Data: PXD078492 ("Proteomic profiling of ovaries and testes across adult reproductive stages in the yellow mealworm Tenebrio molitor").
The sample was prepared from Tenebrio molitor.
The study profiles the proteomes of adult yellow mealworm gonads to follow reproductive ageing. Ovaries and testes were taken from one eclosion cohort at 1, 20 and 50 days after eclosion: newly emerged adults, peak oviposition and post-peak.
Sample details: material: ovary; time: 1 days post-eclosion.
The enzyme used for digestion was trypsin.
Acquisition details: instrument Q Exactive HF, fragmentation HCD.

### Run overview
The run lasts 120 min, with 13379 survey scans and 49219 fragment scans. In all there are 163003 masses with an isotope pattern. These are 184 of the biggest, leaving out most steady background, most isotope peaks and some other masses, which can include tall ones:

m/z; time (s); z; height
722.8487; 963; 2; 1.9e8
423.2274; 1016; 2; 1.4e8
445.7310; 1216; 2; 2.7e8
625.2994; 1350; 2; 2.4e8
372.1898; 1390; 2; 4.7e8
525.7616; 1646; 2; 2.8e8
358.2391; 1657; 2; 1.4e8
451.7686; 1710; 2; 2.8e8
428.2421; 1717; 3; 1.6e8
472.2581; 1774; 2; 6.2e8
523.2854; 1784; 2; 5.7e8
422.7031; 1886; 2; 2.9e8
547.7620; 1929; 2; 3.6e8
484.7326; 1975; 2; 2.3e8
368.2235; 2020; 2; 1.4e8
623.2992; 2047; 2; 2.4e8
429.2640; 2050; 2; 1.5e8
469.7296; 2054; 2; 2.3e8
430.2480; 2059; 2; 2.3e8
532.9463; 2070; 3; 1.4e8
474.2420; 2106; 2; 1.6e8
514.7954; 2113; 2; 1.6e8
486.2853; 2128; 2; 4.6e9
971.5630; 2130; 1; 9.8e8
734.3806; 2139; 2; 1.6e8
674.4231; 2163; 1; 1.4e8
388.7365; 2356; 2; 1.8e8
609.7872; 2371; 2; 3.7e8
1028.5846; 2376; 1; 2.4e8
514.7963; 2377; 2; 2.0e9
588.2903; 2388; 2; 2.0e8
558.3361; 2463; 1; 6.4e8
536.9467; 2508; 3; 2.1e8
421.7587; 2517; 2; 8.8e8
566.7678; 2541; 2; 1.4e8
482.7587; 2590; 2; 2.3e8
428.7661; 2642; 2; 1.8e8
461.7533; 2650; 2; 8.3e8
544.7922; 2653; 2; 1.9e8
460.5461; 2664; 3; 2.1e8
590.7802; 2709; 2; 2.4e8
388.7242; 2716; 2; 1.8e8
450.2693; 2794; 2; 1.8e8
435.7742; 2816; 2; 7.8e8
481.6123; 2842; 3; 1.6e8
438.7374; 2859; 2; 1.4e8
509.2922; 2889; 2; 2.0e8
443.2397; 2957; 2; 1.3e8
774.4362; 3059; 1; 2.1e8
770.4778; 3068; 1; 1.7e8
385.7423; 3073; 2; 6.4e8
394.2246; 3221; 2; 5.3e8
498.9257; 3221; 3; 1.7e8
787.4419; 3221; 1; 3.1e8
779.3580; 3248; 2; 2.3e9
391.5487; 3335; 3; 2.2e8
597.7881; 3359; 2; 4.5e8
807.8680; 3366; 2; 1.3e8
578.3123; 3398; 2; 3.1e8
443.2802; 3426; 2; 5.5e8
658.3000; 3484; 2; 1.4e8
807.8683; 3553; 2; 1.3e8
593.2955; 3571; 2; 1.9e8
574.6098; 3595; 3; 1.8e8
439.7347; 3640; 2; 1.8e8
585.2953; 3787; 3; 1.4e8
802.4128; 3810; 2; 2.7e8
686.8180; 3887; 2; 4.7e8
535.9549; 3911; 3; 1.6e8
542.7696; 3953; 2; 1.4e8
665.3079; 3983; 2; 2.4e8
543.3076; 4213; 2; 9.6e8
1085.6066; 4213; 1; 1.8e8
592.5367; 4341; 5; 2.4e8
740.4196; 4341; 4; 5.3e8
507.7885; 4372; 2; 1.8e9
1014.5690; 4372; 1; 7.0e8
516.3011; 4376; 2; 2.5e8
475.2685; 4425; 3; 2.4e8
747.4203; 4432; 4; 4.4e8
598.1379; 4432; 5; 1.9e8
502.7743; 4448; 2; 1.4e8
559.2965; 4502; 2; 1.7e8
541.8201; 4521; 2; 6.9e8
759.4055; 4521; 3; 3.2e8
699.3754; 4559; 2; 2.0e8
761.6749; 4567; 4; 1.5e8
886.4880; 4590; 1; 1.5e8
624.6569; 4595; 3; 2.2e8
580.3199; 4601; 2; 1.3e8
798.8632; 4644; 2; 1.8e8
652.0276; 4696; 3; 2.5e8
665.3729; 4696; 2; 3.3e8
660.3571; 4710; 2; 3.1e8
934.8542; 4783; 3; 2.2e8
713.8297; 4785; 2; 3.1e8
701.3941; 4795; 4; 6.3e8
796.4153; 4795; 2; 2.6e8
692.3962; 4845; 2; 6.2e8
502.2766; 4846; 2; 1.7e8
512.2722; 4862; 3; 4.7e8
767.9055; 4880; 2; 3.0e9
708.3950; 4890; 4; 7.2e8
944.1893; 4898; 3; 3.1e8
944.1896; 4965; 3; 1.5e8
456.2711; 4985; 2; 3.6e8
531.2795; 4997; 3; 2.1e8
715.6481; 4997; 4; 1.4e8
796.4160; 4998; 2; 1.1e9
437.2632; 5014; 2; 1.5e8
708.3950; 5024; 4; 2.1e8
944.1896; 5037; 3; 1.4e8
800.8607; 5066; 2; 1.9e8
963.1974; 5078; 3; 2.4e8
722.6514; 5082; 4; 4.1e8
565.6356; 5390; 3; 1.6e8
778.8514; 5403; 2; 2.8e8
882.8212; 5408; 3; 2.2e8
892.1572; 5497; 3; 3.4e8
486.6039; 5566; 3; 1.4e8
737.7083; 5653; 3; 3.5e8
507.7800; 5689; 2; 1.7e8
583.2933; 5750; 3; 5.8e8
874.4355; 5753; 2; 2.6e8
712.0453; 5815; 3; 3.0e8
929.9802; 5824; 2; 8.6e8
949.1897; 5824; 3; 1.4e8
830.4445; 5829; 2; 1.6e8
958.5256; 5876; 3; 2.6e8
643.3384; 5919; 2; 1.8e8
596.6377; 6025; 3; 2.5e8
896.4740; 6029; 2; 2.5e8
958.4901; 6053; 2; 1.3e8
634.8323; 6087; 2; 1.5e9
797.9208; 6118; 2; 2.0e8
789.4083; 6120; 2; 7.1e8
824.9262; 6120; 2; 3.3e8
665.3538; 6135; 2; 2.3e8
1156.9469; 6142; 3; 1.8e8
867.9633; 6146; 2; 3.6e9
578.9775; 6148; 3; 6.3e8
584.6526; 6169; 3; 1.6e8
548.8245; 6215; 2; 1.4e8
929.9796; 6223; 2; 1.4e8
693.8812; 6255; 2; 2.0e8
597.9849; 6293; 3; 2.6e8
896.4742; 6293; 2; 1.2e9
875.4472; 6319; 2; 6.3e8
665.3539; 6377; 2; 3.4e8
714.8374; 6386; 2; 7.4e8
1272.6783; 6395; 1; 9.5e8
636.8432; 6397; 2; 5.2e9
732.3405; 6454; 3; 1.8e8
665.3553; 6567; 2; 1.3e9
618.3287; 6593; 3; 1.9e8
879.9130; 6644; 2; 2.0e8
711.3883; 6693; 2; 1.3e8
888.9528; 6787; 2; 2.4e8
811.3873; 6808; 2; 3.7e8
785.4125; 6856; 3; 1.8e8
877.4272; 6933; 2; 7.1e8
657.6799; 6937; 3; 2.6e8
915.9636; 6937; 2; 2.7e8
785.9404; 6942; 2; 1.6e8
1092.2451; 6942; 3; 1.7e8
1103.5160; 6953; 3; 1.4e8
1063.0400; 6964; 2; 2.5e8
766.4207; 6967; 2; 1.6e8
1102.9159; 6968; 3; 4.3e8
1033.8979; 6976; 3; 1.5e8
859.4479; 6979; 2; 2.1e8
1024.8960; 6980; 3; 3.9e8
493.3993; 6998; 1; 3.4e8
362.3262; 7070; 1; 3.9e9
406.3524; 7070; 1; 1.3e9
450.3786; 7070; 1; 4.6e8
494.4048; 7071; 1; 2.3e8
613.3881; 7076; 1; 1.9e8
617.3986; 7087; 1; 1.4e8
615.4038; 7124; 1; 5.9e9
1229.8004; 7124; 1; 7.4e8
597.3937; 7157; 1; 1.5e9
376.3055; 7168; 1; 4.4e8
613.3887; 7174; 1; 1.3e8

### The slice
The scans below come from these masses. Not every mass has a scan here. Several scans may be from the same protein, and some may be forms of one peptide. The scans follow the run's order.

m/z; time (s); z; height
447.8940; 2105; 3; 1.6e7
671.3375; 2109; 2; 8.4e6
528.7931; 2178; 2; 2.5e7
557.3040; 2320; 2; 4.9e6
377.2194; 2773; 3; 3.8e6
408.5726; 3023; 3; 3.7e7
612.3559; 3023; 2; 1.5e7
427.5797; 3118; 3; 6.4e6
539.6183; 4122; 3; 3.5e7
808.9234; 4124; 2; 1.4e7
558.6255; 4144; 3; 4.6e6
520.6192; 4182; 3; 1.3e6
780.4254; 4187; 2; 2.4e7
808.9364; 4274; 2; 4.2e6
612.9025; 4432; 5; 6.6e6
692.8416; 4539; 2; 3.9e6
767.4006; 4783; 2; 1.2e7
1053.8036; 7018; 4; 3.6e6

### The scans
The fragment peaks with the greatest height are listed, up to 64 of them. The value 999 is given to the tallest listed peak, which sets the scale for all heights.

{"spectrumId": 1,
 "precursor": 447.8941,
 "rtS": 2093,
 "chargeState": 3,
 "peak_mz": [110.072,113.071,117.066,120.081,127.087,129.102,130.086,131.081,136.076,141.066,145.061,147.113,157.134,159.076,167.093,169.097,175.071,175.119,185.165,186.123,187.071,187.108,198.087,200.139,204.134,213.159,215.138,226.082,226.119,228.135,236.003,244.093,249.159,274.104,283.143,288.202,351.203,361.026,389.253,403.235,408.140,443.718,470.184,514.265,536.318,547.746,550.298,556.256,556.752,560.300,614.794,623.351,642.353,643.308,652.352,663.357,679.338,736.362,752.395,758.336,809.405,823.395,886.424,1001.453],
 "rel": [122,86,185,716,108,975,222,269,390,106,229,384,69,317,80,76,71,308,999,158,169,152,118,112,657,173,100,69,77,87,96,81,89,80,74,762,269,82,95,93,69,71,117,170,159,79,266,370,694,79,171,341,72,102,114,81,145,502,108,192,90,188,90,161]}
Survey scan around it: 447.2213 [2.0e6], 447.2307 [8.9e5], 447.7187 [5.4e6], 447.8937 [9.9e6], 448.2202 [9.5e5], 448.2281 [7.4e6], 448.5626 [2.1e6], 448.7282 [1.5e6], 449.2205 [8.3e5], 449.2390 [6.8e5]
Assignments: 147.11 (y1+) | 204.13 (y2+) | 351.20 (y3+) | 514.27 (y4+) | 643.31 (y5+) | 758.34 (y6+) | 886.42 (y7+) | 443.72 (y7++) | 1001.45 (y8+) | 614.79 (y10++) | 213.16 (b2+) | 129.10 (y1-H2O+) | 130.09 (y1-NH3+) | 186.12 (y2-H2O+) | 187.11 (y2-NH3+) | 556.26 (y9-H2O++) | 556.75 (y9-NH3++) | 185.17 (a2+) | 200.14 (int VQ-CO) | 228.14 (int VQ) | 244.09 (int QD) | 408.14 (int DEY) | 120.08 (immonium F) | 136.08 (immonium Y)
Best match: LVQDKDEYFGK (prob. 99%)

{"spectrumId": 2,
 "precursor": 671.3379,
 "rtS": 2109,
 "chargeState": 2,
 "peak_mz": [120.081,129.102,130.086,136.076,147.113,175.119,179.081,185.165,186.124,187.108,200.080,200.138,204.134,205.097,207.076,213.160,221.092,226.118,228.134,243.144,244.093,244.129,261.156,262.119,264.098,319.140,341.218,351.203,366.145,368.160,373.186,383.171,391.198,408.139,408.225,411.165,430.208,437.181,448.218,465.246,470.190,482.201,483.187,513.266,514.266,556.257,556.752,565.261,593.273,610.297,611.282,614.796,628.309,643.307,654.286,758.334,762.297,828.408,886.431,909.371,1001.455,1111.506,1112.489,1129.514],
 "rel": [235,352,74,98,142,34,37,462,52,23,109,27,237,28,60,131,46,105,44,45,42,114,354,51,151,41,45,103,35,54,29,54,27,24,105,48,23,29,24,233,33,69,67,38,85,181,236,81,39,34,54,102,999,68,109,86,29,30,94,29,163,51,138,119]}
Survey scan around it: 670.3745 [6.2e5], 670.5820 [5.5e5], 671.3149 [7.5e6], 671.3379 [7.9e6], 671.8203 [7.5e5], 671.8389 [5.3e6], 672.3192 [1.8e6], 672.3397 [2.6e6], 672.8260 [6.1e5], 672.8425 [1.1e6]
The same neutral mass as scan 1, at another charge and at about the same time. Shared peaks include scan 1's y2+, y3+, y4+, y5+, y6+, y7+, y8+ and y10++.
Assignments: 147.11 (y1+) | 204.13 (y2+) | 351.20 (y3+) | 514.27 (y4+) | 643.31 (y5+) | 758.33 (y6+) | 886.43 (y7+) | 1001.46 (y8+) | 1129.51 (y9+) | 565.26 (y9++) | 614.80 (y10++) | 213.16 (b2+) | 341.22 (b3+) | 828.41 (b7+) | 129.10 (y1-H2O+) | 130.09 (y1-NH3+) | 186.12 (y2-H2O+) | 187.11 (y2-NH3+) | 1111.51 (y9-H2O+) | 1112.49 (y9-NH3+) | 556.26 (y9-H2O++) | 556.75 (y9-NH3++) | 185.17 (a2+) | 200.14 (int VQ-CO) | 205.10 (int FG) | 228.13 (int VQ) | 244.09 (int QD) | 244.13 (int DK) | 368.16 (int YFG) | 408.14 (int DEY) | 120.08 (immonium F) | 136.08 (immonium Y)
Best match: LVQDKDEYFGK (prob. 99%)

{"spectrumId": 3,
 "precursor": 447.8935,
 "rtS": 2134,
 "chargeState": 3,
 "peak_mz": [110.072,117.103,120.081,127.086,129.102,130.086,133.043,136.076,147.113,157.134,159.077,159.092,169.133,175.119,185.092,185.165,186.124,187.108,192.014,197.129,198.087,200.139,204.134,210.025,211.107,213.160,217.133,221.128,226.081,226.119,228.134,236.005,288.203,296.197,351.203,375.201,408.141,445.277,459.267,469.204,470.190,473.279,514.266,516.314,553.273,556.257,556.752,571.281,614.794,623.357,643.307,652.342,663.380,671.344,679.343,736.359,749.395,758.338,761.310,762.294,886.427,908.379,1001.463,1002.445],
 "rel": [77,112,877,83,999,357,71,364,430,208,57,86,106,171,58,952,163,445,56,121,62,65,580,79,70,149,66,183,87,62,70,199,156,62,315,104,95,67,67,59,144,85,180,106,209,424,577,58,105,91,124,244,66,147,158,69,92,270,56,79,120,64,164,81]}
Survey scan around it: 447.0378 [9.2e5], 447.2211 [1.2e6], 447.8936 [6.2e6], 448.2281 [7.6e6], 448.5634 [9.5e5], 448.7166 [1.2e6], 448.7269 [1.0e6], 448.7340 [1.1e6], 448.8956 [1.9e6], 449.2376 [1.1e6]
Same precursor as scan 1. Shared peaks include scan 1's y2+, y3+, y4+, y5+, y6+, y7+, y8+ and y10++.
Assignments: 147.11 (y1+) | 204.13 (y2+) | 351.20 (y3+) | 514.27 (y4+) | 643.31 (y5+) | 758.34 (y6+) | 886.43 (y7+) | 1001.46 (y8+) | 614.79 (y10++) | 213.16 (b2+) | 129.10 (y1-H2O+) | 130.09 (y1-NH3+) | 186.12 (y2-H2O+) | 187.11 (y2-NH3+) | 556.26 (y9-H2O++) | 556.75 (y9-NH3++) | 185.17 (a2+) | 200.14 (int VQ-CO) | 228.13 (int VQ) | 408.14 (int DEY) | 120.08 (immonium F) | 136.08 (immonium Y)
Best match: LVQDKDEYFGK (prob. 99%)

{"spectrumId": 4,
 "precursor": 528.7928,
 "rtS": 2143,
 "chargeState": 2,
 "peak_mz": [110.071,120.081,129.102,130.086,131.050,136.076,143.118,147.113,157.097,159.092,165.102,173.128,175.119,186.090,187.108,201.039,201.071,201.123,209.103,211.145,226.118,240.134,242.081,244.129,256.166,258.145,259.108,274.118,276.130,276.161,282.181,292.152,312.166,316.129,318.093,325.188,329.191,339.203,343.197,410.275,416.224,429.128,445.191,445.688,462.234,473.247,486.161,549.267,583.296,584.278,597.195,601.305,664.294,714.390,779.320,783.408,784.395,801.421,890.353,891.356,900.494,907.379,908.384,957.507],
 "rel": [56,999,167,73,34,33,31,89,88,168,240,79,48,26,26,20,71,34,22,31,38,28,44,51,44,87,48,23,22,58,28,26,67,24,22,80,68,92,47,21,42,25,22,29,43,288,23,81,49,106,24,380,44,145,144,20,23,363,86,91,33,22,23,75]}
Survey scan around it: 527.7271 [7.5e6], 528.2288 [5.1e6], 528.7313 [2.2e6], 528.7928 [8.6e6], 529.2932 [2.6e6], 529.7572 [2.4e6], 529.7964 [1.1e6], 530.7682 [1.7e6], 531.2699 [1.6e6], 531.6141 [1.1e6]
Assignments: 175.12 (y1+) | 329.19 (y3+) | 416.22 (y4+) | 473.25 (y5+) | 601.31 (y6+) | 714.39 (y7+) | 801.42 (y8+) | 900.49 (y9+) | 957.51 (y10+) | 157.10 (b2+) | 256.17 (b3+) | 343.20 (b4+) | 312.17 (y3-NH3+) | 583.30 (y6-H2O+) | 584.28 (y6-NH3+) | 292.15 (y6-H2O++) | 783.41 (y8-H2O+) | 784.40 (y8-NH3+) | 325.19 (b4-H2O+) | 129.10 (a2+) | 226.12 (int GVS-H2O) | 244.13 (int GVS)
Best match: VGVSIQGSPGR (prob. 99%)
Likely co-fragmented peptide: FQDDSWEK, charge 2, m/z 527.73; its peaks: 147.11 (y1+) | 462.23 (y3+) | 549.27 (y4+) | 664.29 (y5+) | 779.32 (y6+) | 907.38 (y7+)

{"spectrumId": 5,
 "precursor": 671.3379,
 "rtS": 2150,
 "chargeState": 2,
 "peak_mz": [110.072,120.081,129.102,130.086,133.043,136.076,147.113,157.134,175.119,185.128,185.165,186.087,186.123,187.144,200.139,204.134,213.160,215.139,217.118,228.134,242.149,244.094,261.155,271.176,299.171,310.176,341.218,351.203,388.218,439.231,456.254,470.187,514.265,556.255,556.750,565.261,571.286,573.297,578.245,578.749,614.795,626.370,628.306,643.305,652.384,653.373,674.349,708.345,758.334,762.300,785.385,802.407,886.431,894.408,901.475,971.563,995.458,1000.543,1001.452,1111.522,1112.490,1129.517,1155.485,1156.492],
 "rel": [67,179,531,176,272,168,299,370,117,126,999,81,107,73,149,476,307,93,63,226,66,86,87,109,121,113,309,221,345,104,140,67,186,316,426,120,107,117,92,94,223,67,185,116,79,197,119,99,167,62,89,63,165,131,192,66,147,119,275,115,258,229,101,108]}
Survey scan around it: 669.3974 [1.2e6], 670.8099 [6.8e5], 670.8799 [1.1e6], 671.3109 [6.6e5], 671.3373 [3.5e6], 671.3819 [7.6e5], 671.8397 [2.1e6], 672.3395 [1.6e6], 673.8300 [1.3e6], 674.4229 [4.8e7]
The same precursor as scan 2. Shared peaks include scan 2's y4+, y5+, y6+, y7+, y8+, y9+, y9++ and y10++.
Assignments: 147.11 (y1+) | 204.13 (y2+) | 351.20 (y3+) | 514.27 (y4+) | 643.31 (y5+) | 758.33 (y6+) | 886.43 (y7+) | 1001.45 (y8+) | 1129.52 (y9+) | 565.26 (y9++) | 614.80 (y10++) | 213.16 (b2+) | 341.22 (b3+) | 129.10 (y1-H2O+) | 130.09 (y1-NH3+) | 186.12 (y2-H2O+) | 1112.49 (y9-NH3+) | 556.26 (y9-H2O++) | 556.75 (y9-NH3++) | 185.17 (a2+) | 200.14 (int VQ-CO) | 228.13 (int VQ) | 244.09 (int QD) | 120.08 (immonium F) | 136.08 (immonium Y)
Best match: LVQDKDEYFGK (prob. 99%)
Likely co-fragmented peptide: ALC[Carbamidomethyl]TGEHGFGYK, charge 2, m/z 670.31; its peaks: 185.13 (b2+) | 310.18 (y2+) | 571.29 (y5+) | 708.35 (y6+) | 894.41 (y8+) | 995.46 (y9+) | 1155.49 (y10+)

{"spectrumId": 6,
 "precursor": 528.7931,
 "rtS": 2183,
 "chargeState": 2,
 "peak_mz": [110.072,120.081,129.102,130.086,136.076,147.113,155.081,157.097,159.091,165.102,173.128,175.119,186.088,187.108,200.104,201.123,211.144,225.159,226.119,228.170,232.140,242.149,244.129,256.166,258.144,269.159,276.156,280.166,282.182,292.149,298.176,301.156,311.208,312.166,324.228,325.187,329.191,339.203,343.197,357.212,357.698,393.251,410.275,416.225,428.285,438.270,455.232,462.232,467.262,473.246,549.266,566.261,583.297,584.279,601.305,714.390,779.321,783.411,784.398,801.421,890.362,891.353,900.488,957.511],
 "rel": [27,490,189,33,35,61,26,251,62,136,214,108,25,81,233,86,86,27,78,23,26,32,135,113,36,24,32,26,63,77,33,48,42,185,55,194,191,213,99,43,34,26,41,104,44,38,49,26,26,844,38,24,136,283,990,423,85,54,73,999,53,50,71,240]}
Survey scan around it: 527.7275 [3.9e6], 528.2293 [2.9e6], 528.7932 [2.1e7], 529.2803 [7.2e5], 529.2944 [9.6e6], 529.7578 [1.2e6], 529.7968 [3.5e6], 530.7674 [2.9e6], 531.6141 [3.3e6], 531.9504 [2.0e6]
The same precursor as scan 4. Recurring here: that scan's y3+, y4+, y5+, y6+, y7+, y8+, y9+ and y10+.
Assignments: 175.12 (y1+) | 232.14 (y2+) | 329.19 (y3+) | 416.23 (y4+) | 473.25 (y5+) | 601.31 (y6+) | 301.16 (y6++) | 714.39 (y7+) | 357.70 (y7++) | 801.42 (y8+) | 900.49 (y9+) | 957.51 (y10+) | 157.10 (b2+) | 256.17 (b3+) | 343.20 (b4+) | 312.17 (y3-NH3+) | 455.23 (y5-H2O+) | 583.30 (y6-H2O+) | 584.28 (y6-NH3+) | 292.15 (y6-H2O++) | 783.41 (y8-H2O+) | 784.40 (y8-NH3+) | 325.19 (b4-H2O+) | 438.27 (b5-H2O+) | 129.10 (a2+) | 228.17 (a3+) | 155.08 (int PG) | 173.13 (int SI-CO) | 186.09 (int QG) | 187.11 (int VS) | 201.12 (int SI) | 226.12 (int GVS-H2O) | 242.15 (int IQ) | 244.13 (int GVS) | 357.21 (int GVSI)
Best match: VGVSIQGSPGR (prob. 99%)

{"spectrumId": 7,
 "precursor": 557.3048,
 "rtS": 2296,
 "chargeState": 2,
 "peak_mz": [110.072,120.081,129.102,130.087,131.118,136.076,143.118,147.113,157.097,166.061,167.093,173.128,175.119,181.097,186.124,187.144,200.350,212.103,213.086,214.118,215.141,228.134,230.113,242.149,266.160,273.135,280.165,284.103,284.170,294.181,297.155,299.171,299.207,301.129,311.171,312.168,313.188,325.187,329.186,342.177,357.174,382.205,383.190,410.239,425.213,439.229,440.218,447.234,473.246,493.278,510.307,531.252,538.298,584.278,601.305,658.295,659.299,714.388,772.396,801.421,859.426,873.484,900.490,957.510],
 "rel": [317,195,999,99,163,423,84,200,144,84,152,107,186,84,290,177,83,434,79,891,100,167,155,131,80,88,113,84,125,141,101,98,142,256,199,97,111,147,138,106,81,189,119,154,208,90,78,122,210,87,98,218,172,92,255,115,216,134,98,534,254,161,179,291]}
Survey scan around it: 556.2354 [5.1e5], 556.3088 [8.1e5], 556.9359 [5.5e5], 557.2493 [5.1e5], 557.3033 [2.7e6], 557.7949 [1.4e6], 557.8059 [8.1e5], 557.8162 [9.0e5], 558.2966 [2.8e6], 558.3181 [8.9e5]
Relative to scan 6, the neutral mass is about 57.02 Da heavier. Shared peaks include scan 6's y1+, y5+, y6+, y7+, y8+, y9+ and y10+. Shifted by that mass: that scan's b2+ to 214.12, b3+ to 313.19.
Assignments: 175.12 (y1+) | 473.25 (y5+) | 601.31 (y6+) | 714.39 (y7+) | 801.42 (y8+) | 900.49 (y9+) | 957.51 (y10+) | 157.10 (b1+) | 214.12 (b2+) | 313.19 (b3+) | 312.17 (y3-NH3+) | 584.28 (y6-NH3+) | 382.21 (b4-H2O+) | 129.10 (a1+) | 186.12 (a2+) | 299.17 (int IQG)
Best match: [Carbamidomethyl]-VGVSIQGSPGR (prob. 85%) / none of these (prob. 15%)

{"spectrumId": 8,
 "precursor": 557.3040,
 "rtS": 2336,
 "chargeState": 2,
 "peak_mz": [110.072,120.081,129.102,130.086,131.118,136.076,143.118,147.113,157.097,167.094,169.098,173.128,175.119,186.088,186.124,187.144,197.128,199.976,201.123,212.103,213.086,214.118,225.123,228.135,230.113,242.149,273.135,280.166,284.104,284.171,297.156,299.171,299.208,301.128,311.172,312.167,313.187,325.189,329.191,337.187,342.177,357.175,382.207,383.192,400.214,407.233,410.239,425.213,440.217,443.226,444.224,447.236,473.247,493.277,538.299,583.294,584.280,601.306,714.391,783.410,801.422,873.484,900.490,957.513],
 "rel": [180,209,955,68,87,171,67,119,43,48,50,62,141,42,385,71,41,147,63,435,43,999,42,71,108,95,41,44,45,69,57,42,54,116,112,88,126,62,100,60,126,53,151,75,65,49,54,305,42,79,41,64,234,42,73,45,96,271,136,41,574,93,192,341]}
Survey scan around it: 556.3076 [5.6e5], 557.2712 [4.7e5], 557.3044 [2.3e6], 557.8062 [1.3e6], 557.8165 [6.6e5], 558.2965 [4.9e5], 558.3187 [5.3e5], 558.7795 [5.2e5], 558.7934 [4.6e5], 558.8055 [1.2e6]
The same precursor as scan 7. Shared peaks include that scan's b3+, y1+, y5+, y6+, y7+, y8+, y9+ and y10+.
Assignments: 175.12 (y1+) | 329.19 (y3+) | 473.25 (y5+) | 601.31 (y6+) | 714.39 (y7+) | 801.42 (y8+) | 900.49 (y9+) | 957.51 (y10+) | 157.10 (b1+) | 214.12 (b2+) | 313.19 (b3+) | 312.17 (y3-NH3+) | 583.29 (y6-H2O+) | 584.28 (y6-NH3+) | 783.41 (y8-H2O+) | 382.21 (b4-H2O+) | 129.10 (a1+) | 186.12 (a2+) | 173.13 (int SI-CO) | 186.09 (int QG) | 201.12 (int SI) | 242.15 (int IQ) | 299.17 (int IQG)
Best match: [Carbamidomethyl]-VGVSIQGSPGR (prob. 90%)

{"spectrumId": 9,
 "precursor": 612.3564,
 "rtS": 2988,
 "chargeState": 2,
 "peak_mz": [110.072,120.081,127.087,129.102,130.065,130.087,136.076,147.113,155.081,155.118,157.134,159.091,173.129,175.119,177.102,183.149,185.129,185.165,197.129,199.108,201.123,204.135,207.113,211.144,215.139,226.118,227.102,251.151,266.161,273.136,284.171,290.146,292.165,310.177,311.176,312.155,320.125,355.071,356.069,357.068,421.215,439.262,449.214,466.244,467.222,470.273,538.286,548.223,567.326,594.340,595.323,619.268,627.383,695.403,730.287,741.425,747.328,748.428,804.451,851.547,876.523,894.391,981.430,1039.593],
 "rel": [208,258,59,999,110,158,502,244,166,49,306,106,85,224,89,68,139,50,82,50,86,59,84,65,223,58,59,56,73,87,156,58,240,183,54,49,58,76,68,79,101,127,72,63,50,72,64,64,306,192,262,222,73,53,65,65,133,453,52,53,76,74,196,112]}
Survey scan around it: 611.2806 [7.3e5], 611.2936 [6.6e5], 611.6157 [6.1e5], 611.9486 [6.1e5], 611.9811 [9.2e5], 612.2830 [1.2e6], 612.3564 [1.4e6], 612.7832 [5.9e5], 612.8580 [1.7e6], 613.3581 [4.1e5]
Assignments: 147.11 (y1+) | 310.18 (y2+) | 538.29 (y4+) | 748.43 (y6+) | 876.52 (y7+) | 1039.59 (y8+) | 185.13 (b2+) | 129.10 (y1-H2O+) | 130.09 (y1-NH3+) | 292.17 (y2-H2O+) | 421.22 (y3-H2O+) | 157.13 (a2+) | 136.08 (immonium Y)
Best match: AIYKPIVEYK (prob. 99%)

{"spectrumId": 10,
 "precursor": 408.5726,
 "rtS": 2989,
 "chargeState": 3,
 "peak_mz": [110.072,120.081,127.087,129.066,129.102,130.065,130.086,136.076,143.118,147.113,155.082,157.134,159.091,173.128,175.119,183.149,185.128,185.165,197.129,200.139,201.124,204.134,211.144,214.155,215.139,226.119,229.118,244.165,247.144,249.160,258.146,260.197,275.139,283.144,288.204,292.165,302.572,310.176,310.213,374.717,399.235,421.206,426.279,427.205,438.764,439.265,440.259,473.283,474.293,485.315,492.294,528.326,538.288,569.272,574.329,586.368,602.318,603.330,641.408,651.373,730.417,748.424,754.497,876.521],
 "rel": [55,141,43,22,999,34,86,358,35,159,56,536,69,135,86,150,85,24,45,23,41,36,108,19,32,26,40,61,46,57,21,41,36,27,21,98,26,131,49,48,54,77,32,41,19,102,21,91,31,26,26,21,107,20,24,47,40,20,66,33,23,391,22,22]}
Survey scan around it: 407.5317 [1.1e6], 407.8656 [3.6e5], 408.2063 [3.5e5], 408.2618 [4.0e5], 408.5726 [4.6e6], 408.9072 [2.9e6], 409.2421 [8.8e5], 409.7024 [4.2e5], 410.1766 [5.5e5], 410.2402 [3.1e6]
The same neutral mass as scan 9, at another charge and at about the same time. Shared peaks include scan 9's b2+, y1+, y2+, y4+, y6+ and y7+.
Assignments: 147.11 (y1+) | 310.18 (y2+) | 538.29 (y4+) | 651.37 (y5+) | 748.42 (y6+) | 374.72 (y6++) | 876.52 (y7+) | 438.76 (y7++) | 185.13 (b2+) | 129.10 (y1-H2O+) | 130.09 (y1-NH3+) | 292.17 (y2-H2O+) | 421.21 (y3-H2O+) | 730.42 (y6-H2O+) | 157.13 (a2+) | 310.21 (int PIV) | 602.32 (int PIVEY) | 136.08 (immonium Y)
Best match: AIYKPIVEYK (prob. 99%)

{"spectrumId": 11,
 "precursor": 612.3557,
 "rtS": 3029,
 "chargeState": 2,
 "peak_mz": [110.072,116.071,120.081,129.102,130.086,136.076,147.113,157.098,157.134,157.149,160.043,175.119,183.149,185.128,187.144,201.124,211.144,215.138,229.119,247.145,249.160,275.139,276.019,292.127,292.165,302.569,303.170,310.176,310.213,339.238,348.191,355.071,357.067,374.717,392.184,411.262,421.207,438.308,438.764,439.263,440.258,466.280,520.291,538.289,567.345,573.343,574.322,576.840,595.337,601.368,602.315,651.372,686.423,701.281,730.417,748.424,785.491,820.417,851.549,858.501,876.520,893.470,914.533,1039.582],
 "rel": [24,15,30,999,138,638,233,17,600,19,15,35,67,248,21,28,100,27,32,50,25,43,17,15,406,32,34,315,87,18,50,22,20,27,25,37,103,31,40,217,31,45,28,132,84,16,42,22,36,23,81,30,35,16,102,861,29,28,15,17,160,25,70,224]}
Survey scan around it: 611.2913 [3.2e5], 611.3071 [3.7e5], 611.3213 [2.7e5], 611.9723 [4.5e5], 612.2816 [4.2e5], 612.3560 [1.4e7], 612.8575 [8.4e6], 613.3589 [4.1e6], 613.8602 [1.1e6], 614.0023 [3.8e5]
The same neutral mass as scan 10, in a different charge state. The peaks in common include scan 10's y1+, y2+, y4+, y5+, y6+, y6++, y7+ and y7++.
Assignments: 147.11 (y1+) | 310.18 (y2+) | 538.29 (y4+) | 651.37 (y5+) | 748.42 (y6+) | 374.72 (y6++) | 876.52 (y7+) | 438.76 (y7++) | 1039.58 (y8+) | 520.29 (y8++) | 576.84 (y9++) | 185.13 (b2+) | 348.19 (b3+) | 573.34 (b5+) | 686.42 (b6+) | 785.49 (b7+) | 914.53 (b8+) | 129.10 (y1-H2O+) | 130.09 (y1-NH3+) | 292.17 (y2-H2O+) | 421.21 (y3-H2O+) | 730.42 (y6-H2O+) | 858.50 (y7-H2O+) | 157.13 (a2+) | 183.15 (int PI-CO) | 201.12 (int VE-CO) | 211.14 (int PI) | 229.12 (int VE) | 310.21 (int PIV) | 339.24 (int KPI) | 392.18 (int VEY) | 438.31 (int KPIV) | 602.32 (int PIVEY) | 136.08 (immonium Y)
Best match: AIYKPIVEYK (prob. 99%)

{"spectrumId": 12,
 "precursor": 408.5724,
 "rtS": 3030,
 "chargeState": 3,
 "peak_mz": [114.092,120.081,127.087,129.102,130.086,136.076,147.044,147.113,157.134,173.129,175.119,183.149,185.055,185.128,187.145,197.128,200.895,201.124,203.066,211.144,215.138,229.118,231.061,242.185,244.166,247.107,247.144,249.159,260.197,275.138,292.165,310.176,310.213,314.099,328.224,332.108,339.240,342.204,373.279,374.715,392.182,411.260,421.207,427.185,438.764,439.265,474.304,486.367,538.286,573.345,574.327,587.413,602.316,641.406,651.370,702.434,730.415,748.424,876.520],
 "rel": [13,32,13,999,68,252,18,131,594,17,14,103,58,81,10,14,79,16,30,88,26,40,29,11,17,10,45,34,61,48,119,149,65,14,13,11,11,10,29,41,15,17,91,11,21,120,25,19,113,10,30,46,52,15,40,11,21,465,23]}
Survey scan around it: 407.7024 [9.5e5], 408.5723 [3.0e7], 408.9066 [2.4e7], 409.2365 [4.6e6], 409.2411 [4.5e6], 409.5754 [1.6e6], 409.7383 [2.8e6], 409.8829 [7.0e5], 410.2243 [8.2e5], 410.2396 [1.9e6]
The same precursor as scan 10. Shared peaks include that scan's y1+, y2+, y4+, y5+, y6+, y6++, y7+ and y7++.
Assignments: 147.11 (y1+) | 310.18 (y2+) | 538.29 (y4+) | 651.37 (y5+) | 748.42 (y6+) | 374.72 (y6++) | 876.52 (y7+) | 438.76 (y7++) | 185.13 (b2+) | 573.35 (b5+) | 129.10 (y1-H2O+) | 130.09 (y1-NH3+) | 292.17 (y2-H2O+) | 421.21 (y3-H2O+) | 730.42 (y6-H2O+) | 157.13 (a2+) | 183.15 (int PI-CO) | 201.12 (int VE-CO) | 211.14 (int PI) | 229.12 (int VE) | 310.21 (int PIV) | 339.24 (int KPI) | 342.20 (int IVE) | 392.18 (int VEY) | 602.32 (int PIVEY) | 136.08 (immonium Y)
Best match: AIYKPIVEYK (prob. 99%)

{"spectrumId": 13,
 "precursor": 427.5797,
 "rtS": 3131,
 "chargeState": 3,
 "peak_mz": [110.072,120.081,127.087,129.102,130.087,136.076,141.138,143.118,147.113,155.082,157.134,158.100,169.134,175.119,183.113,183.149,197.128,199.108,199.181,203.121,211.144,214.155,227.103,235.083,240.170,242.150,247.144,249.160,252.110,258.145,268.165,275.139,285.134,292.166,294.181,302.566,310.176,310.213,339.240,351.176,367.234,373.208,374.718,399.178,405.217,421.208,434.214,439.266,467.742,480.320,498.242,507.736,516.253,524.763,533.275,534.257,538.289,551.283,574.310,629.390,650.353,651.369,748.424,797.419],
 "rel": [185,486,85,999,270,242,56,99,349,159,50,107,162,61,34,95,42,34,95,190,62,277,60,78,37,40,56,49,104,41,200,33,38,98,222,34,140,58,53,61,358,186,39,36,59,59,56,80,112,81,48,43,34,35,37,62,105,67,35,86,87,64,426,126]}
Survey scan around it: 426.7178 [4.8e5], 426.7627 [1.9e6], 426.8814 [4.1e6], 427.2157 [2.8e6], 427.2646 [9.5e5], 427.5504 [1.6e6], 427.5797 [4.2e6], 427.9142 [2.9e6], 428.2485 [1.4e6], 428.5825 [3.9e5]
Relative to scan 9, this peptide measures about 57.02 Da heavier. The peaks in common include that scan's y1+, y2+, y4+ and y6+. Moved by the same mass: that scan's b2+ to 242.15.
Assignments: 147.11 (y1+) | 310.18 (y2+) | 538.29 (y4+) | 651.37 (y5+) | 748.42 (y6+) | 374.72 (y6++) | 242.15 (b2+) | 405.22 (b3+) | 129.10 (y1-H2O+) | 130.09 (y1-NH3+) | 292.17 (y2-H2O+) | 421.21 (y3-H2O+) | 214.16 (a2+) | 310.21 (int PIV) | 339.24 (int KPI) | 136.08 (immonium Y)
Best match: [Carbamidomethyl]-AIYKPIVEYK (prob. 75%) / none of these (prob. 25%)

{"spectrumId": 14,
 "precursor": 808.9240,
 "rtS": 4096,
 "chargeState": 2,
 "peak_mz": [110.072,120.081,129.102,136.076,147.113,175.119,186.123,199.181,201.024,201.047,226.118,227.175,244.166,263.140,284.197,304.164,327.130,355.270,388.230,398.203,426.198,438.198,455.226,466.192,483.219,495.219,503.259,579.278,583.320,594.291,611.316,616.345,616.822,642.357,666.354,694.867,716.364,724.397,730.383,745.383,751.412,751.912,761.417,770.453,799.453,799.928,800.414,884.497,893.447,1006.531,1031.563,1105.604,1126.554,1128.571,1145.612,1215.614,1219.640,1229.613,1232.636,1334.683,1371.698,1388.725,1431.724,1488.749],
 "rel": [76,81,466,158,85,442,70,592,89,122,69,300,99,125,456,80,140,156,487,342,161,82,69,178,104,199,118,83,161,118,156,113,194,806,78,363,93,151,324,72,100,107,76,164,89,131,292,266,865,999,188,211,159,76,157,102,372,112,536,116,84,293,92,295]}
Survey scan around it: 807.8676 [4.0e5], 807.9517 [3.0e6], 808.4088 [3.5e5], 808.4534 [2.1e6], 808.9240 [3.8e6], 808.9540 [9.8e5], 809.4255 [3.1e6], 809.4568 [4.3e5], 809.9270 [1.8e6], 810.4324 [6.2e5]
Assignments: 175.12 (y1+) | 388.23 (y3+) | 503.26 (y4+) | 616.35 (y5+) | 730.38 (y6+) | 893.45 (y7+) | 1006.53 (y8+) | 1105.60 (y9+) | 1219.64 (y10+) | 1334.68 (y11+) | 1431.72 (y12+) | 716.36 (y12++) | 1488.75 (y13+) | 186.12 (b2+) | 398.20 (b4+) | 611.32 (b6+) | 724.40 (b7+) | 1229.61 (b11+) | 495.22 (b5-NH3+) | 594.29 (b6-NH3+) | 583.32 (a6+) | 800.41 (prec-NH3++) | 327.13 (int PDN) | 426.20 (int PDNV) | 136.08 (immonium Y)
Best match: KGPDNVIYNLDNVR (prob. 99%)
Likely co-fragmented peptide: LIGVSNFNKPQIER, charge 2, m/z 807.95; its peaks: 227.18 (b2+) | 284.20 (b3+) | 304.16 (y2+) | 642.36 (y5+) | 770.45 (y6+) | 884.50 (y7+) | 1031.56 (y8+) | 1145.61 (y9+) | 1232.64 (y10+) | 1388.73 (y12+)

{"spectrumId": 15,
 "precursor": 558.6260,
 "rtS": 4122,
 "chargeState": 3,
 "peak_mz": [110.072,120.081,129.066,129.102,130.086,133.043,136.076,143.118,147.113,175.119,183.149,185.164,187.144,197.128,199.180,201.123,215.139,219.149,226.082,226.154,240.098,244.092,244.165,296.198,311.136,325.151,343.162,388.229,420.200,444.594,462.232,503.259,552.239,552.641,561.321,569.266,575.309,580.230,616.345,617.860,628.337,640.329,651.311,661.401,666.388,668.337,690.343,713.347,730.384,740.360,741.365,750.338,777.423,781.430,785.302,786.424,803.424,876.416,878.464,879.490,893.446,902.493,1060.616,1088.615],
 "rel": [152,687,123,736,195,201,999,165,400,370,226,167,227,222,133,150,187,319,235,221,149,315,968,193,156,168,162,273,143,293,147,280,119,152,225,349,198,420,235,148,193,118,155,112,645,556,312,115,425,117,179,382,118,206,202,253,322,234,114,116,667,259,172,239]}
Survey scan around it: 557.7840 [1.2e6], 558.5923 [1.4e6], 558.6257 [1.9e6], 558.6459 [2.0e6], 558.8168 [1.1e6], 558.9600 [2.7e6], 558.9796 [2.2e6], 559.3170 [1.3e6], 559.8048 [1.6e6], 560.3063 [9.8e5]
Against scan 14, the neutral mass is about 57.02 Da heavier. The peaks in common include that scan's y1+, y3+, y4+, y5+, y6+ and y7+. Moved by the same mass: that scan's b6+ to 668.34, b7+ to 781.43.
Assignments: 175.12 (y1+) | 388.23 (y3+) | 503.26 (y4+) | 616.35 (y5+) | 730.38 (y6+) | 893.45 (y7+) | 569.27 (b5+) | 668.34 (b6+) | 781.43 (b7+) | 713.35 (y6-NH3+) | 876.42 (y7-NH3+) | 552.24 (b5-NH3+) | 651.31 (b6-NH3+) | 741.37 (b13-H2O++) | 343.16 (int NLD) | 136.08 (immonium Y)
Best match: KGPD[Carbamidomethyl]NVIYNLDNVR (prob. 60%) / [Carbamidomethyl]-KGPDNVIYNLDNVR (prob. 5%) / none of these (prob. 35%)
The fragments leave the site open.

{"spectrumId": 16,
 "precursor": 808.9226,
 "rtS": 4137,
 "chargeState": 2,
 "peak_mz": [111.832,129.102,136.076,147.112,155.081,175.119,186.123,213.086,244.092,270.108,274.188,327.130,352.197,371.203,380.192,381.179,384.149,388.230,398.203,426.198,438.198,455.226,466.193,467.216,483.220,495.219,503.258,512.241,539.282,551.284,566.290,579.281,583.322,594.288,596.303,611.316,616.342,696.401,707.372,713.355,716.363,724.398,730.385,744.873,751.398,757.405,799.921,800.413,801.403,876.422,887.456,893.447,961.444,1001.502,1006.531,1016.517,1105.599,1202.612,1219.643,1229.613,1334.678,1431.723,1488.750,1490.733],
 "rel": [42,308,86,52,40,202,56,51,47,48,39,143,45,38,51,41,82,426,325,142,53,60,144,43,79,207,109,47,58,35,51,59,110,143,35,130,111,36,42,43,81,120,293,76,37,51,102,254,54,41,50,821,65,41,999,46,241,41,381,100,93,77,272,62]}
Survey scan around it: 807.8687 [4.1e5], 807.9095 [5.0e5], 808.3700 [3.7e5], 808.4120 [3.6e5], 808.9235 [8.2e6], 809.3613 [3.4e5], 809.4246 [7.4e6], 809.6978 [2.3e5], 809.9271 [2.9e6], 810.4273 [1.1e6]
Same precursor as scan 14. Shared peaks include that scan's y7+, y8+, y9+, y10+, y11+, y12+, y12++ and y13+.
Assignments: 175.12 (y1+) | 274.19 (y2+) | 388.23 (y3+) | 503.26 (y4+) | 616.34 (y5+) | 730.39 (y6+) | 893.45 (y7+) | 1006.53 (y8+) | 1105.60 (y9+) | 1219.64 (y10+) | 1334.68 (y11+) | 1431.72 (y12+) | 716.36 (y12++) | 1488.75 (y13+) | 744.87 (y13++) | 186.12 (b2+) | 398.20 (b4+) | 512.24 (b5+) | 611.32 (b6+) | 724.40 (b7+) | 887.46 (b8+) | 1001.50 (b9+) | 1229.61 (b11+) | 371.20 (y3-NH3+) | 713.36 (y6-NH3+) | 876.42 (y7-NH3+) | 1202.61 (y10-NH3+) | 380.19 (b4-H2O+) | 381.18 (b4-NH3+) | 495.22 (b5-NH3+) | 594.29 (b6-NH3+) | 707.37 (b7-NH3+) | 583.32 (a6+) | 696.40 (a7+) | 799.92 (prec-H2O++) | 800.41 (prec-NH3++) | 155.08 (int GP) | 213.09 (int PD) | 270.11 (int GPD) | 327.13 (int PDN) | 384.15 (int GPDN) | 426.20 (int PDNV) | 539.28 (int PDNVI) | 136.08 (immonium Y)
Best match: KGPDNVIYNLDNVR (prob. 99%)

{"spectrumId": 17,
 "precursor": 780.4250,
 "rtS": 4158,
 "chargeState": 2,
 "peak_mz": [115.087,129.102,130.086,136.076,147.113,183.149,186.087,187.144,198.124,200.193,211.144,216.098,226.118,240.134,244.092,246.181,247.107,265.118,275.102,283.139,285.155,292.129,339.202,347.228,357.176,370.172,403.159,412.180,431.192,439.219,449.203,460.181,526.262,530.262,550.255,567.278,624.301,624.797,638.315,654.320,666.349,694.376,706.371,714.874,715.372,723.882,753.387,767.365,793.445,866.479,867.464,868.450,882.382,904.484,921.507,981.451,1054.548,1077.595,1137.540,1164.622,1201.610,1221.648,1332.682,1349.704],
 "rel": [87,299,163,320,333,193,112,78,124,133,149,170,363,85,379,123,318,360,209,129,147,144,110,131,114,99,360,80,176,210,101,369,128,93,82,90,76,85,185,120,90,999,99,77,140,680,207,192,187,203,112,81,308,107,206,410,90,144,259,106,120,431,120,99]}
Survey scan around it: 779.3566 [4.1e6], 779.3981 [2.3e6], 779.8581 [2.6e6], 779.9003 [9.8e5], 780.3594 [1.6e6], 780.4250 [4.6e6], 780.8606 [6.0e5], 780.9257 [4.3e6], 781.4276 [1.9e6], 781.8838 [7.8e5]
Assignments: 147.11 (y1+) | 246.18 (y2+) | 347.23 (y3+) | 694.38 (y6+) | 793.45 (y7+) | 921.51 (y8+) | 1077.60 (y10+) | 1164.62 (y11+) | 1221.65 (y12+) | 1349.70 (y13+) | 723.88 (y14++) | 211.14 (b2+) | 339.20 (b3+) | 866.48 (b9+) | 129.10 (y1-H2O+) | 130.09 (y1-NH3+) | 904.48 (y8-NH3+) | 1332.68 (y13-NH3+) | 666.35 (y13-H2O++) | 714.87 (y14-H2O++) | 715.37 (y14-NH3++) | 183.15 (a2+) | 186.09 (int QG) | 198.12 (int PQ-CO) | 226.12 (int PQ) | 247.11 (int YT-H2O) | 265.12 (int YT) | 283.14 (int PQG) | 285.16 (int GVQ) | 370.17 (int PQGS) | 449.20 (int PSYT) | 526.26 (int PQGSGV) | 136.08 (immonium Y)
Best match: IPQGSGVQVPSYTVK (prob. 99%)
Likely co-fragmented peptide: EYQGVVDEAQYEK, charge 2, m/z 779.36; its peaks: 439.22 (y3+) | 567.28 (y4+) | 638.32 (y5+) | 882.38 (y7+) | 981.45 (y8+) | 1137.54 (y10+)

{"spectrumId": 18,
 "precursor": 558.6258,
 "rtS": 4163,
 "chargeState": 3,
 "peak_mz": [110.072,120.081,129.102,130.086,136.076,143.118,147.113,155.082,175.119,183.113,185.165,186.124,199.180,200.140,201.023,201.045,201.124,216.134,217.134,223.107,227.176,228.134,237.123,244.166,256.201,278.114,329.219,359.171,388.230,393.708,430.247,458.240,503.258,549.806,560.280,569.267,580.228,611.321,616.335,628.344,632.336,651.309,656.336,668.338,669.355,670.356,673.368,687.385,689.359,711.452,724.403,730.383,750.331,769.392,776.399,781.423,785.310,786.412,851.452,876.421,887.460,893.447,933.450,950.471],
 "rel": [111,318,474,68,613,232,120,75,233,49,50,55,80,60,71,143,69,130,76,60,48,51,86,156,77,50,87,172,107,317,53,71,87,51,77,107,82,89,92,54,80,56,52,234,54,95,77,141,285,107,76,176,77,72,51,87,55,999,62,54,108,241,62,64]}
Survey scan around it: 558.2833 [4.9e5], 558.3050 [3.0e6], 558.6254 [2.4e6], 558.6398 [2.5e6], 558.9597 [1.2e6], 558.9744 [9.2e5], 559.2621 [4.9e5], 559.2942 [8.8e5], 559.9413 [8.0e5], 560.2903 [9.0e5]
Compared with scan 14, this peptide measures about 57.02 Da heavier. Recurring here: scan 14's b2+, y1+, y3+, y4+, y5+, y6+ and y7+. Moved by the same mass: that scan's b6+ to 668.34, b7+ to 781.42.
Assignments: 175.12 (y1+) | 388.23 (y3+) | 503.26 (y4+) | 616.34 (y5+) | 730.38 (y6+) | 893.45 (y7+) | 186.12 (b2+) | 569.27 (b5+) | 668.34 (b6+) | 781.42 (b7+) | 876.42 (y7-NH3+) | 651.31 (b6-NH3+) | 136.08 (immonium Y)
Best match: KGPD[Carbamidomethyl]NVIYNLDNVR (prob. 65%) / [Carbamidomethyl]-KGPDNVIYNLDNVR (prob. 5%) / none of these (prob. 30%)
The fragments leave the site open.

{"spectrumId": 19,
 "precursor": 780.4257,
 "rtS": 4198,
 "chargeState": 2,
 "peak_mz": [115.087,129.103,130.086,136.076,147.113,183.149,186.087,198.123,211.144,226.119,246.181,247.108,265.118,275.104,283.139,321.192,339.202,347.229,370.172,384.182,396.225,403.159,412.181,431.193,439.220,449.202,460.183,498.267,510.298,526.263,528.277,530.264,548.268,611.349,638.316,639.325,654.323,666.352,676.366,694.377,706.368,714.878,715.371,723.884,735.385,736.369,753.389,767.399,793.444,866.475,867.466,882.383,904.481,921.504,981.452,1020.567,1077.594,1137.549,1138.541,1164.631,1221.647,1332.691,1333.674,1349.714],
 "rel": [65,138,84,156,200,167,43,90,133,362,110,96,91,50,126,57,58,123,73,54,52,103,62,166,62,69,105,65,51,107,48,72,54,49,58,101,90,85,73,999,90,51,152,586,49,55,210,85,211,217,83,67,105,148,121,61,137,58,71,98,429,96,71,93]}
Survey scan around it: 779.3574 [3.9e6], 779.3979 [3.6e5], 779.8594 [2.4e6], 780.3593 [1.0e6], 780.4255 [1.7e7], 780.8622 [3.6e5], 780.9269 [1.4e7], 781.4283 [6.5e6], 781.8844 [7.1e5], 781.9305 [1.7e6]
Same precursor as scan 17. Recurring here: that scan's y6+, y7+, y8+, y10+, y11+, y12+, y13+ and y14++.
Assignments: 147.11 (y1+) | 246.18 (y2+) | 347.23 (y3+) | 510.30 (y4+) | 694.38 (y6+) | 793.44 (y7+) | 921.50 (y8+) | 1020.57 (y9+) | 1077.59 (y10+) | 1164.63 (y11+) | 1221.65 (y12+) | 1349.71 (y13+) | 723.88 (y14++) | 211.14 (b2+) | 339.20 (b3+) | 396.23 (b4+) | 767.40 (b8+) | 866.48 (b9+) | 129.10 (y1-H2O+) | 130.09 (y1-NH3+) | 676.37 (y6-H2O+) | 904.48 (y8-NH3+) | 1332.69 (y13-NH3+) | 666.35 (y13-H2O++) | 714.88 (y14-H2O++) | 715.37 (y14-NH3++) | 321.19 (b3-H2O+) | 183.15 (a2+) | 186.09 (int QG) | 198.12 (int PQ-CO) | 226.12 (int PQ) | 247.11 (int YT-H2O) | 265.12 (int YT) | 283.14 (int PQG) | 370.17 (int PQGS) | 449.20 (int PSYT) | 526.26 (int PQGSGV) | 548.27 (int PSYTV) | 136.08 (immonium Y)
Best match: IPQGSGVQVPSYTVK (prob. 99%)
Likely co-fragmented peptide: EYQGVVDEAQYEK, charge 2, m/z 779.36; its peaks: 439.22 (y3+) | 638.32 (y5+) | 882.38 (y7+) | 981.45 (y8+) | 1137.55 (y10+)

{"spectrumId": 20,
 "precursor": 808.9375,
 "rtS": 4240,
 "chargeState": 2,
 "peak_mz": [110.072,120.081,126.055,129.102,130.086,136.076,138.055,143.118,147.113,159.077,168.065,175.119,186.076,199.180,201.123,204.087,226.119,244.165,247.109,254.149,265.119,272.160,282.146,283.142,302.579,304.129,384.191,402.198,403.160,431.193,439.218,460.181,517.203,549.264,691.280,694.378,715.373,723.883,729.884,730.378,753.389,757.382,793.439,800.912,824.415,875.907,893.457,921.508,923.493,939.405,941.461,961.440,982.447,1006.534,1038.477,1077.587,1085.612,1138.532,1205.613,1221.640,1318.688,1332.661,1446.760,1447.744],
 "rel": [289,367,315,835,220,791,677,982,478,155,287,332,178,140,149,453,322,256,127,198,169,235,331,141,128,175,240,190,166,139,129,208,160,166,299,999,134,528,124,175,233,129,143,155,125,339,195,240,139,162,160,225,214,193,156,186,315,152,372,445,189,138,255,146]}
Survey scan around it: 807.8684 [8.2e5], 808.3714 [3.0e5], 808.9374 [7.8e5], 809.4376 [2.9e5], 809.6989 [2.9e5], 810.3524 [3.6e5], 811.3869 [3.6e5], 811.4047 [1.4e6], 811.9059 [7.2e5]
Relative to scan 19, this peptide measures about 57.02 Da heavier. The peaks in common include that scan's y1+, y6+, y7+, y8+, y10+, y12+ and y14++. Shifted by that mass: that scan's b8+ to 824.42, b9+ to 923.49.
Assignments: 147.11 (y1+) | 694.38 (y6+) | 793.44 (y7+) | 921.51 (y8+) | 1077.59 (y10+) | 1221.64 (y12+) | 1446.76 (y14+) | 723.88 (y14++) | 824.42 (b8+) | 923.49 (b9+) | 129.10 (y1-H2O+) | 130.09 (y1-NH3+) | 1332.66 (y13-NH3+) | 715.37 (y14-NH3++) | 143.12 (a1+) | 283.14 (int PQG) | 136.08 (immonium Y)
Best match: [Carbamidomethyl]-IPQGSGVQVPSYTVK (prob. 90%)

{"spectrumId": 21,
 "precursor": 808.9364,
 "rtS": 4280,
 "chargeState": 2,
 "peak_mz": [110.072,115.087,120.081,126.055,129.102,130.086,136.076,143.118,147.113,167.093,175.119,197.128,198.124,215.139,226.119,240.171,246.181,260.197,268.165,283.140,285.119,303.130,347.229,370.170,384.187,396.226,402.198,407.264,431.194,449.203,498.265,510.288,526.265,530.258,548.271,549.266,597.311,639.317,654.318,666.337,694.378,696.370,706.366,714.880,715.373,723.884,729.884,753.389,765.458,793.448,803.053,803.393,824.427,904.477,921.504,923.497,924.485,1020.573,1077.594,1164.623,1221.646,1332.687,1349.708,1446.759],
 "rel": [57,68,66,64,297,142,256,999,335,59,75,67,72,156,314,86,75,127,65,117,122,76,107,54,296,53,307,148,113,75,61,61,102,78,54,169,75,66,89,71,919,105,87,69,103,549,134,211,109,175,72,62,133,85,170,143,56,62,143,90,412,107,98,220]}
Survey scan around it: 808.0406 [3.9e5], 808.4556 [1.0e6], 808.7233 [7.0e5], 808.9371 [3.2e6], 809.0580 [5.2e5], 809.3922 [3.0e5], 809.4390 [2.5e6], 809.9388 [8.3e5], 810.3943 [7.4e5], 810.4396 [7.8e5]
The same precursor as scan 20. Recurring here: that scan's y1+, y6+, y7+, y8+, y10+, y12+, y14+ and y14++.
Assignments: 147.11 (y1+) | 246.18 (y2+) | 347.23 (y3+) | 510.29 (y4+) | 694.38 (y6+) | 793.45 (y7+) | 921.50 (y8+) | 1020.57 (y9+) | 1077.59 (y10+) | 1164.62 (y11+) | 1221.65 (y12+) | 1349.71 (y13+) | 1446.76 (y14+) | 723.88 (y14++) | 268.17 (b2+) | 396.23 (b3+) | 696.37 (b7+) | 824.43 (b8+) | 923.50 (b9+) | 129.10 (y1-H2O+) | 130.09 (y1-NH3+) | 904.48 (y8-NH3+) | 1332.69 (y13-NH3+) | 714.88 (y14-H2O++) | 715.37 (y14-NH3++) | 143.12 (a1+) | 240.17 (a2+) | 197.13 (int VP) | 198.12 (int PQ-CO) | 226.12 (int PQ) | 283.14 (int PQG) | 370.17 (int PQGS) | 449.20 (int PSYT) | 526.27 (int PQGSGV) | 548.27 (int PSYTV) | 136.08 (immonium Y)
Best match: [Carbamidomethyl]-IPQGSGVQVPSYTVK (prob. 85%) / none of these (prob. 15%)

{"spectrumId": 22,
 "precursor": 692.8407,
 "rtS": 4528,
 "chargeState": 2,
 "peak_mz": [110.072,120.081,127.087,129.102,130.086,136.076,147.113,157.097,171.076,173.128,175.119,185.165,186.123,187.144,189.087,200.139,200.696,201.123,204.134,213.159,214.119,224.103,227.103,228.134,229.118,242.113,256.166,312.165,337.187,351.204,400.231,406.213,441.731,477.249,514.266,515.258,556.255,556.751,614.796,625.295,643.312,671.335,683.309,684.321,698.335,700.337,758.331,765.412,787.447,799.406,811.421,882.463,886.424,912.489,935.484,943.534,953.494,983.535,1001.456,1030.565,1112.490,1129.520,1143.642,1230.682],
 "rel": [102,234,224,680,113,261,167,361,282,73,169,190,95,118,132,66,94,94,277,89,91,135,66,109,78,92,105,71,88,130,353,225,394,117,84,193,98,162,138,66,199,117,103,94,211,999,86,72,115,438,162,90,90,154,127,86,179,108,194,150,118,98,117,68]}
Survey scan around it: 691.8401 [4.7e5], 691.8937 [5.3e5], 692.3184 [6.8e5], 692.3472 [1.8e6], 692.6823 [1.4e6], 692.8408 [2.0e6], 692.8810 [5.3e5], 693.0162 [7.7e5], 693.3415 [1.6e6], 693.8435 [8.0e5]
Against scan 2, the neutral mass is about 43.01 Da heavier. The peaks in common include that scan's y3+, y4+, y5+, y6+, y7+, y8+, y9+ and y10++. Moved by the same mass: that scan's b2+ to 256.17.
Assignments: 147.11 (y1+) | 204.13 (y2+) | 351.20 (y3+) | 514.27 (y4+) | 643.31 (y5+) | 758.33 (y6+) | 886.42 (y7+) | 1001.46 (y8+) | 1129.52 (y9+) | 614.80 (y10++) | 157.10 (b1+) | 256.17 (b2+) | 130.09 (y1-NH3+) | 186.12 (y2-H2O+) | 625.30 (y5-H2O+) | 1112.49 (y9-NH3+) | 556.26 (y9-H2O++) | 556.75 (y9-NH3++) | 129.10 (a1+) | 684.32 (prec-NH3++) | 120.08 (immonium F) | 136.08 (immonium Y)
Best match: [Carbamyl]-LVQDKDEYFGK (prob. 90%)

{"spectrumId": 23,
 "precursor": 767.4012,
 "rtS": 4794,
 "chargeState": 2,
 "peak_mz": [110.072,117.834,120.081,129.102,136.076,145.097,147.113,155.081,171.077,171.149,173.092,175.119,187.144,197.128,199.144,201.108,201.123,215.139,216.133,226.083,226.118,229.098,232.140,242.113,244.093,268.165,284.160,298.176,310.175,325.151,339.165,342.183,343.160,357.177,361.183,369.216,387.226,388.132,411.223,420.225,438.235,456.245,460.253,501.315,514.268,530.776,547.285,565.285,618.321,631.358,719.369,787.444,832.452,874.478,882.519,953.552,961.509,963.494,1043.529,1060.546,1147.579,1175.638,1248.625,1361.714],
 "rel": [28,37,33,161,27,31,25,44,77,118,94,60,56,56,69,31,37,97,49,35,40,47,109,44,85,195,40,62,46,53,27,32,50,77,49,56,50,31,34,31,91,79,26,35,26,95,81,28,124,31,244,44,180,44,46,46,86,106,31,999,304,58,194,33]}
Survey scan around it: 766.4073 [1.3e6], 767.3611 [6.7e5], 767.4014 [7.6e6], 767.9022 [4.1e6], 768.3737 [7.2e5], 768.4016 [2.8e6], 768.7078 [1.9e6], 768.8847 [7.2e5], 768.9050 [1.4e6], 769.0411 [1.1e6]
Assignments: 175.12 (y1+) | 232.14 (y2+) | 361.18 (y3+) | 460.25 (y4+) | 547.29 (y5+) | 618.32 (y6+) | 719.37 (y7+) | 832.45 (y8+) | 963.49 (y9+) | 1060.55 (y10+) | 530.78 (y10++) | 1147.58 (y11+) | 1248.63 (y12+) | 1361.71 (y13+) | 173.09 (b2+) | 387.23 (b4+) | 1043.53 (y10-NH3+) | 565.29 (y11-H2O++) | 155.08 (b2-H2O+) | 268.17 (b3-H2O+) | 369.22 (b4-H2O+) | 456.25 (b5-H2O+) | 145.10 (a2+) | 187.14 (int TL-CO) | 197.13 (int TL-H2O) | 215.14 (int TL) | 342.18 (int PML) | 514.27 (int PMLTA)
Best match: ATLTSPMLTASVEGR (prob. 99%)

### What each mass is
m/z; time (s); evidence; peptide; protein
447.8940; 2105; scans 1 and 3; LVQDKDEYFGK; Apolipophorin (A0A8J6LD42)
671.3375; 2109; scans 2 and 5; LVQDKDEYFGK; Apolipophorin (A0A8J6LD42)
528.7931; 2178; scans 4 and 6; VGVSIQGSPGR; Apolipophorin (A0A8J6LD42)
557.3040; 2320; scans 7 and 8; [Carbamidomethyl]-VGVSIQGSPGR; Apolipophorin (A0A8J6LD42)
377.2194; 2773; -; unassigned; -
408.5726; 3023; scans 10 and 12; AIYKPIVEYK; Apolipophorin (A0A8J6LD42)
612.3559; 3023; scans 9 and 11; AIYKPIVEYK; Apolipophorin (A0A8J6LD42)
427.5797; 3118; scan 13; [Carbamidomethyl]-AIYKPIVEYK (uncertain); Apolipophorin (A0A8J6LD42), if the peptide is right
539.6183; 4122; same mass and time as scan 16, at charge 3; KGPDNVIYNLDNVR; Apolipophorin (A0A8J6LD42)
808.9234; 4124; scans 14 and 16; KGPDNVIYNLDNVR; Apolipophorin (A0A8J6LD42)
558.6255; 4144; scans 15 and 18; KGPD[Carbamidomethyl]NVIYNLDNVR (uncertain); Apolipophorin (A0A8J6LD42), if the peptide is right
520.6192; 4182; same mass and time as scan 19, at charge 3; IPQGSGVQVPSYTVK; Apolipophorin (A0A8J6LD42)
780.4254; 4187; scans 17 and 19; IPQGSGVQVPSYTVK; Apolipophorin (A0A8J6LD42)
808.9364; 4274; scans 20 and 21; [Carbamidomethyl]-IPQGSGVQVPSYTVK; Apolipophorin (A0A8J6LD42)
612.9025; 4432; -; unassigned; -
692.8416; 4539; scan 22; [Carbamyl]-LVQDKDEYFGK; Apolipophorin (A0A8J6LD42)
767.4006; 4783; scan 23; ATLTSPMLTASVEGR; Apolipophorin (A0A8J6LD42)
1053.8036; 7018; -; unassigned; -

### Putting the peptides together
- Scans 1, 2, 3, 4, 5, 6, 7, 8, 9, 10, 11, 12, 14, 16, 17, 19, 20, 21, 22 and 23: 6 peptides of Apolipophorin (GEV33_014302, A0A8J6LD42). These scans cover residues 1039-1053, 1067-1113 and 1121-1134 of its 3355 residues. Scans 13, 15 and 18 may belong here too.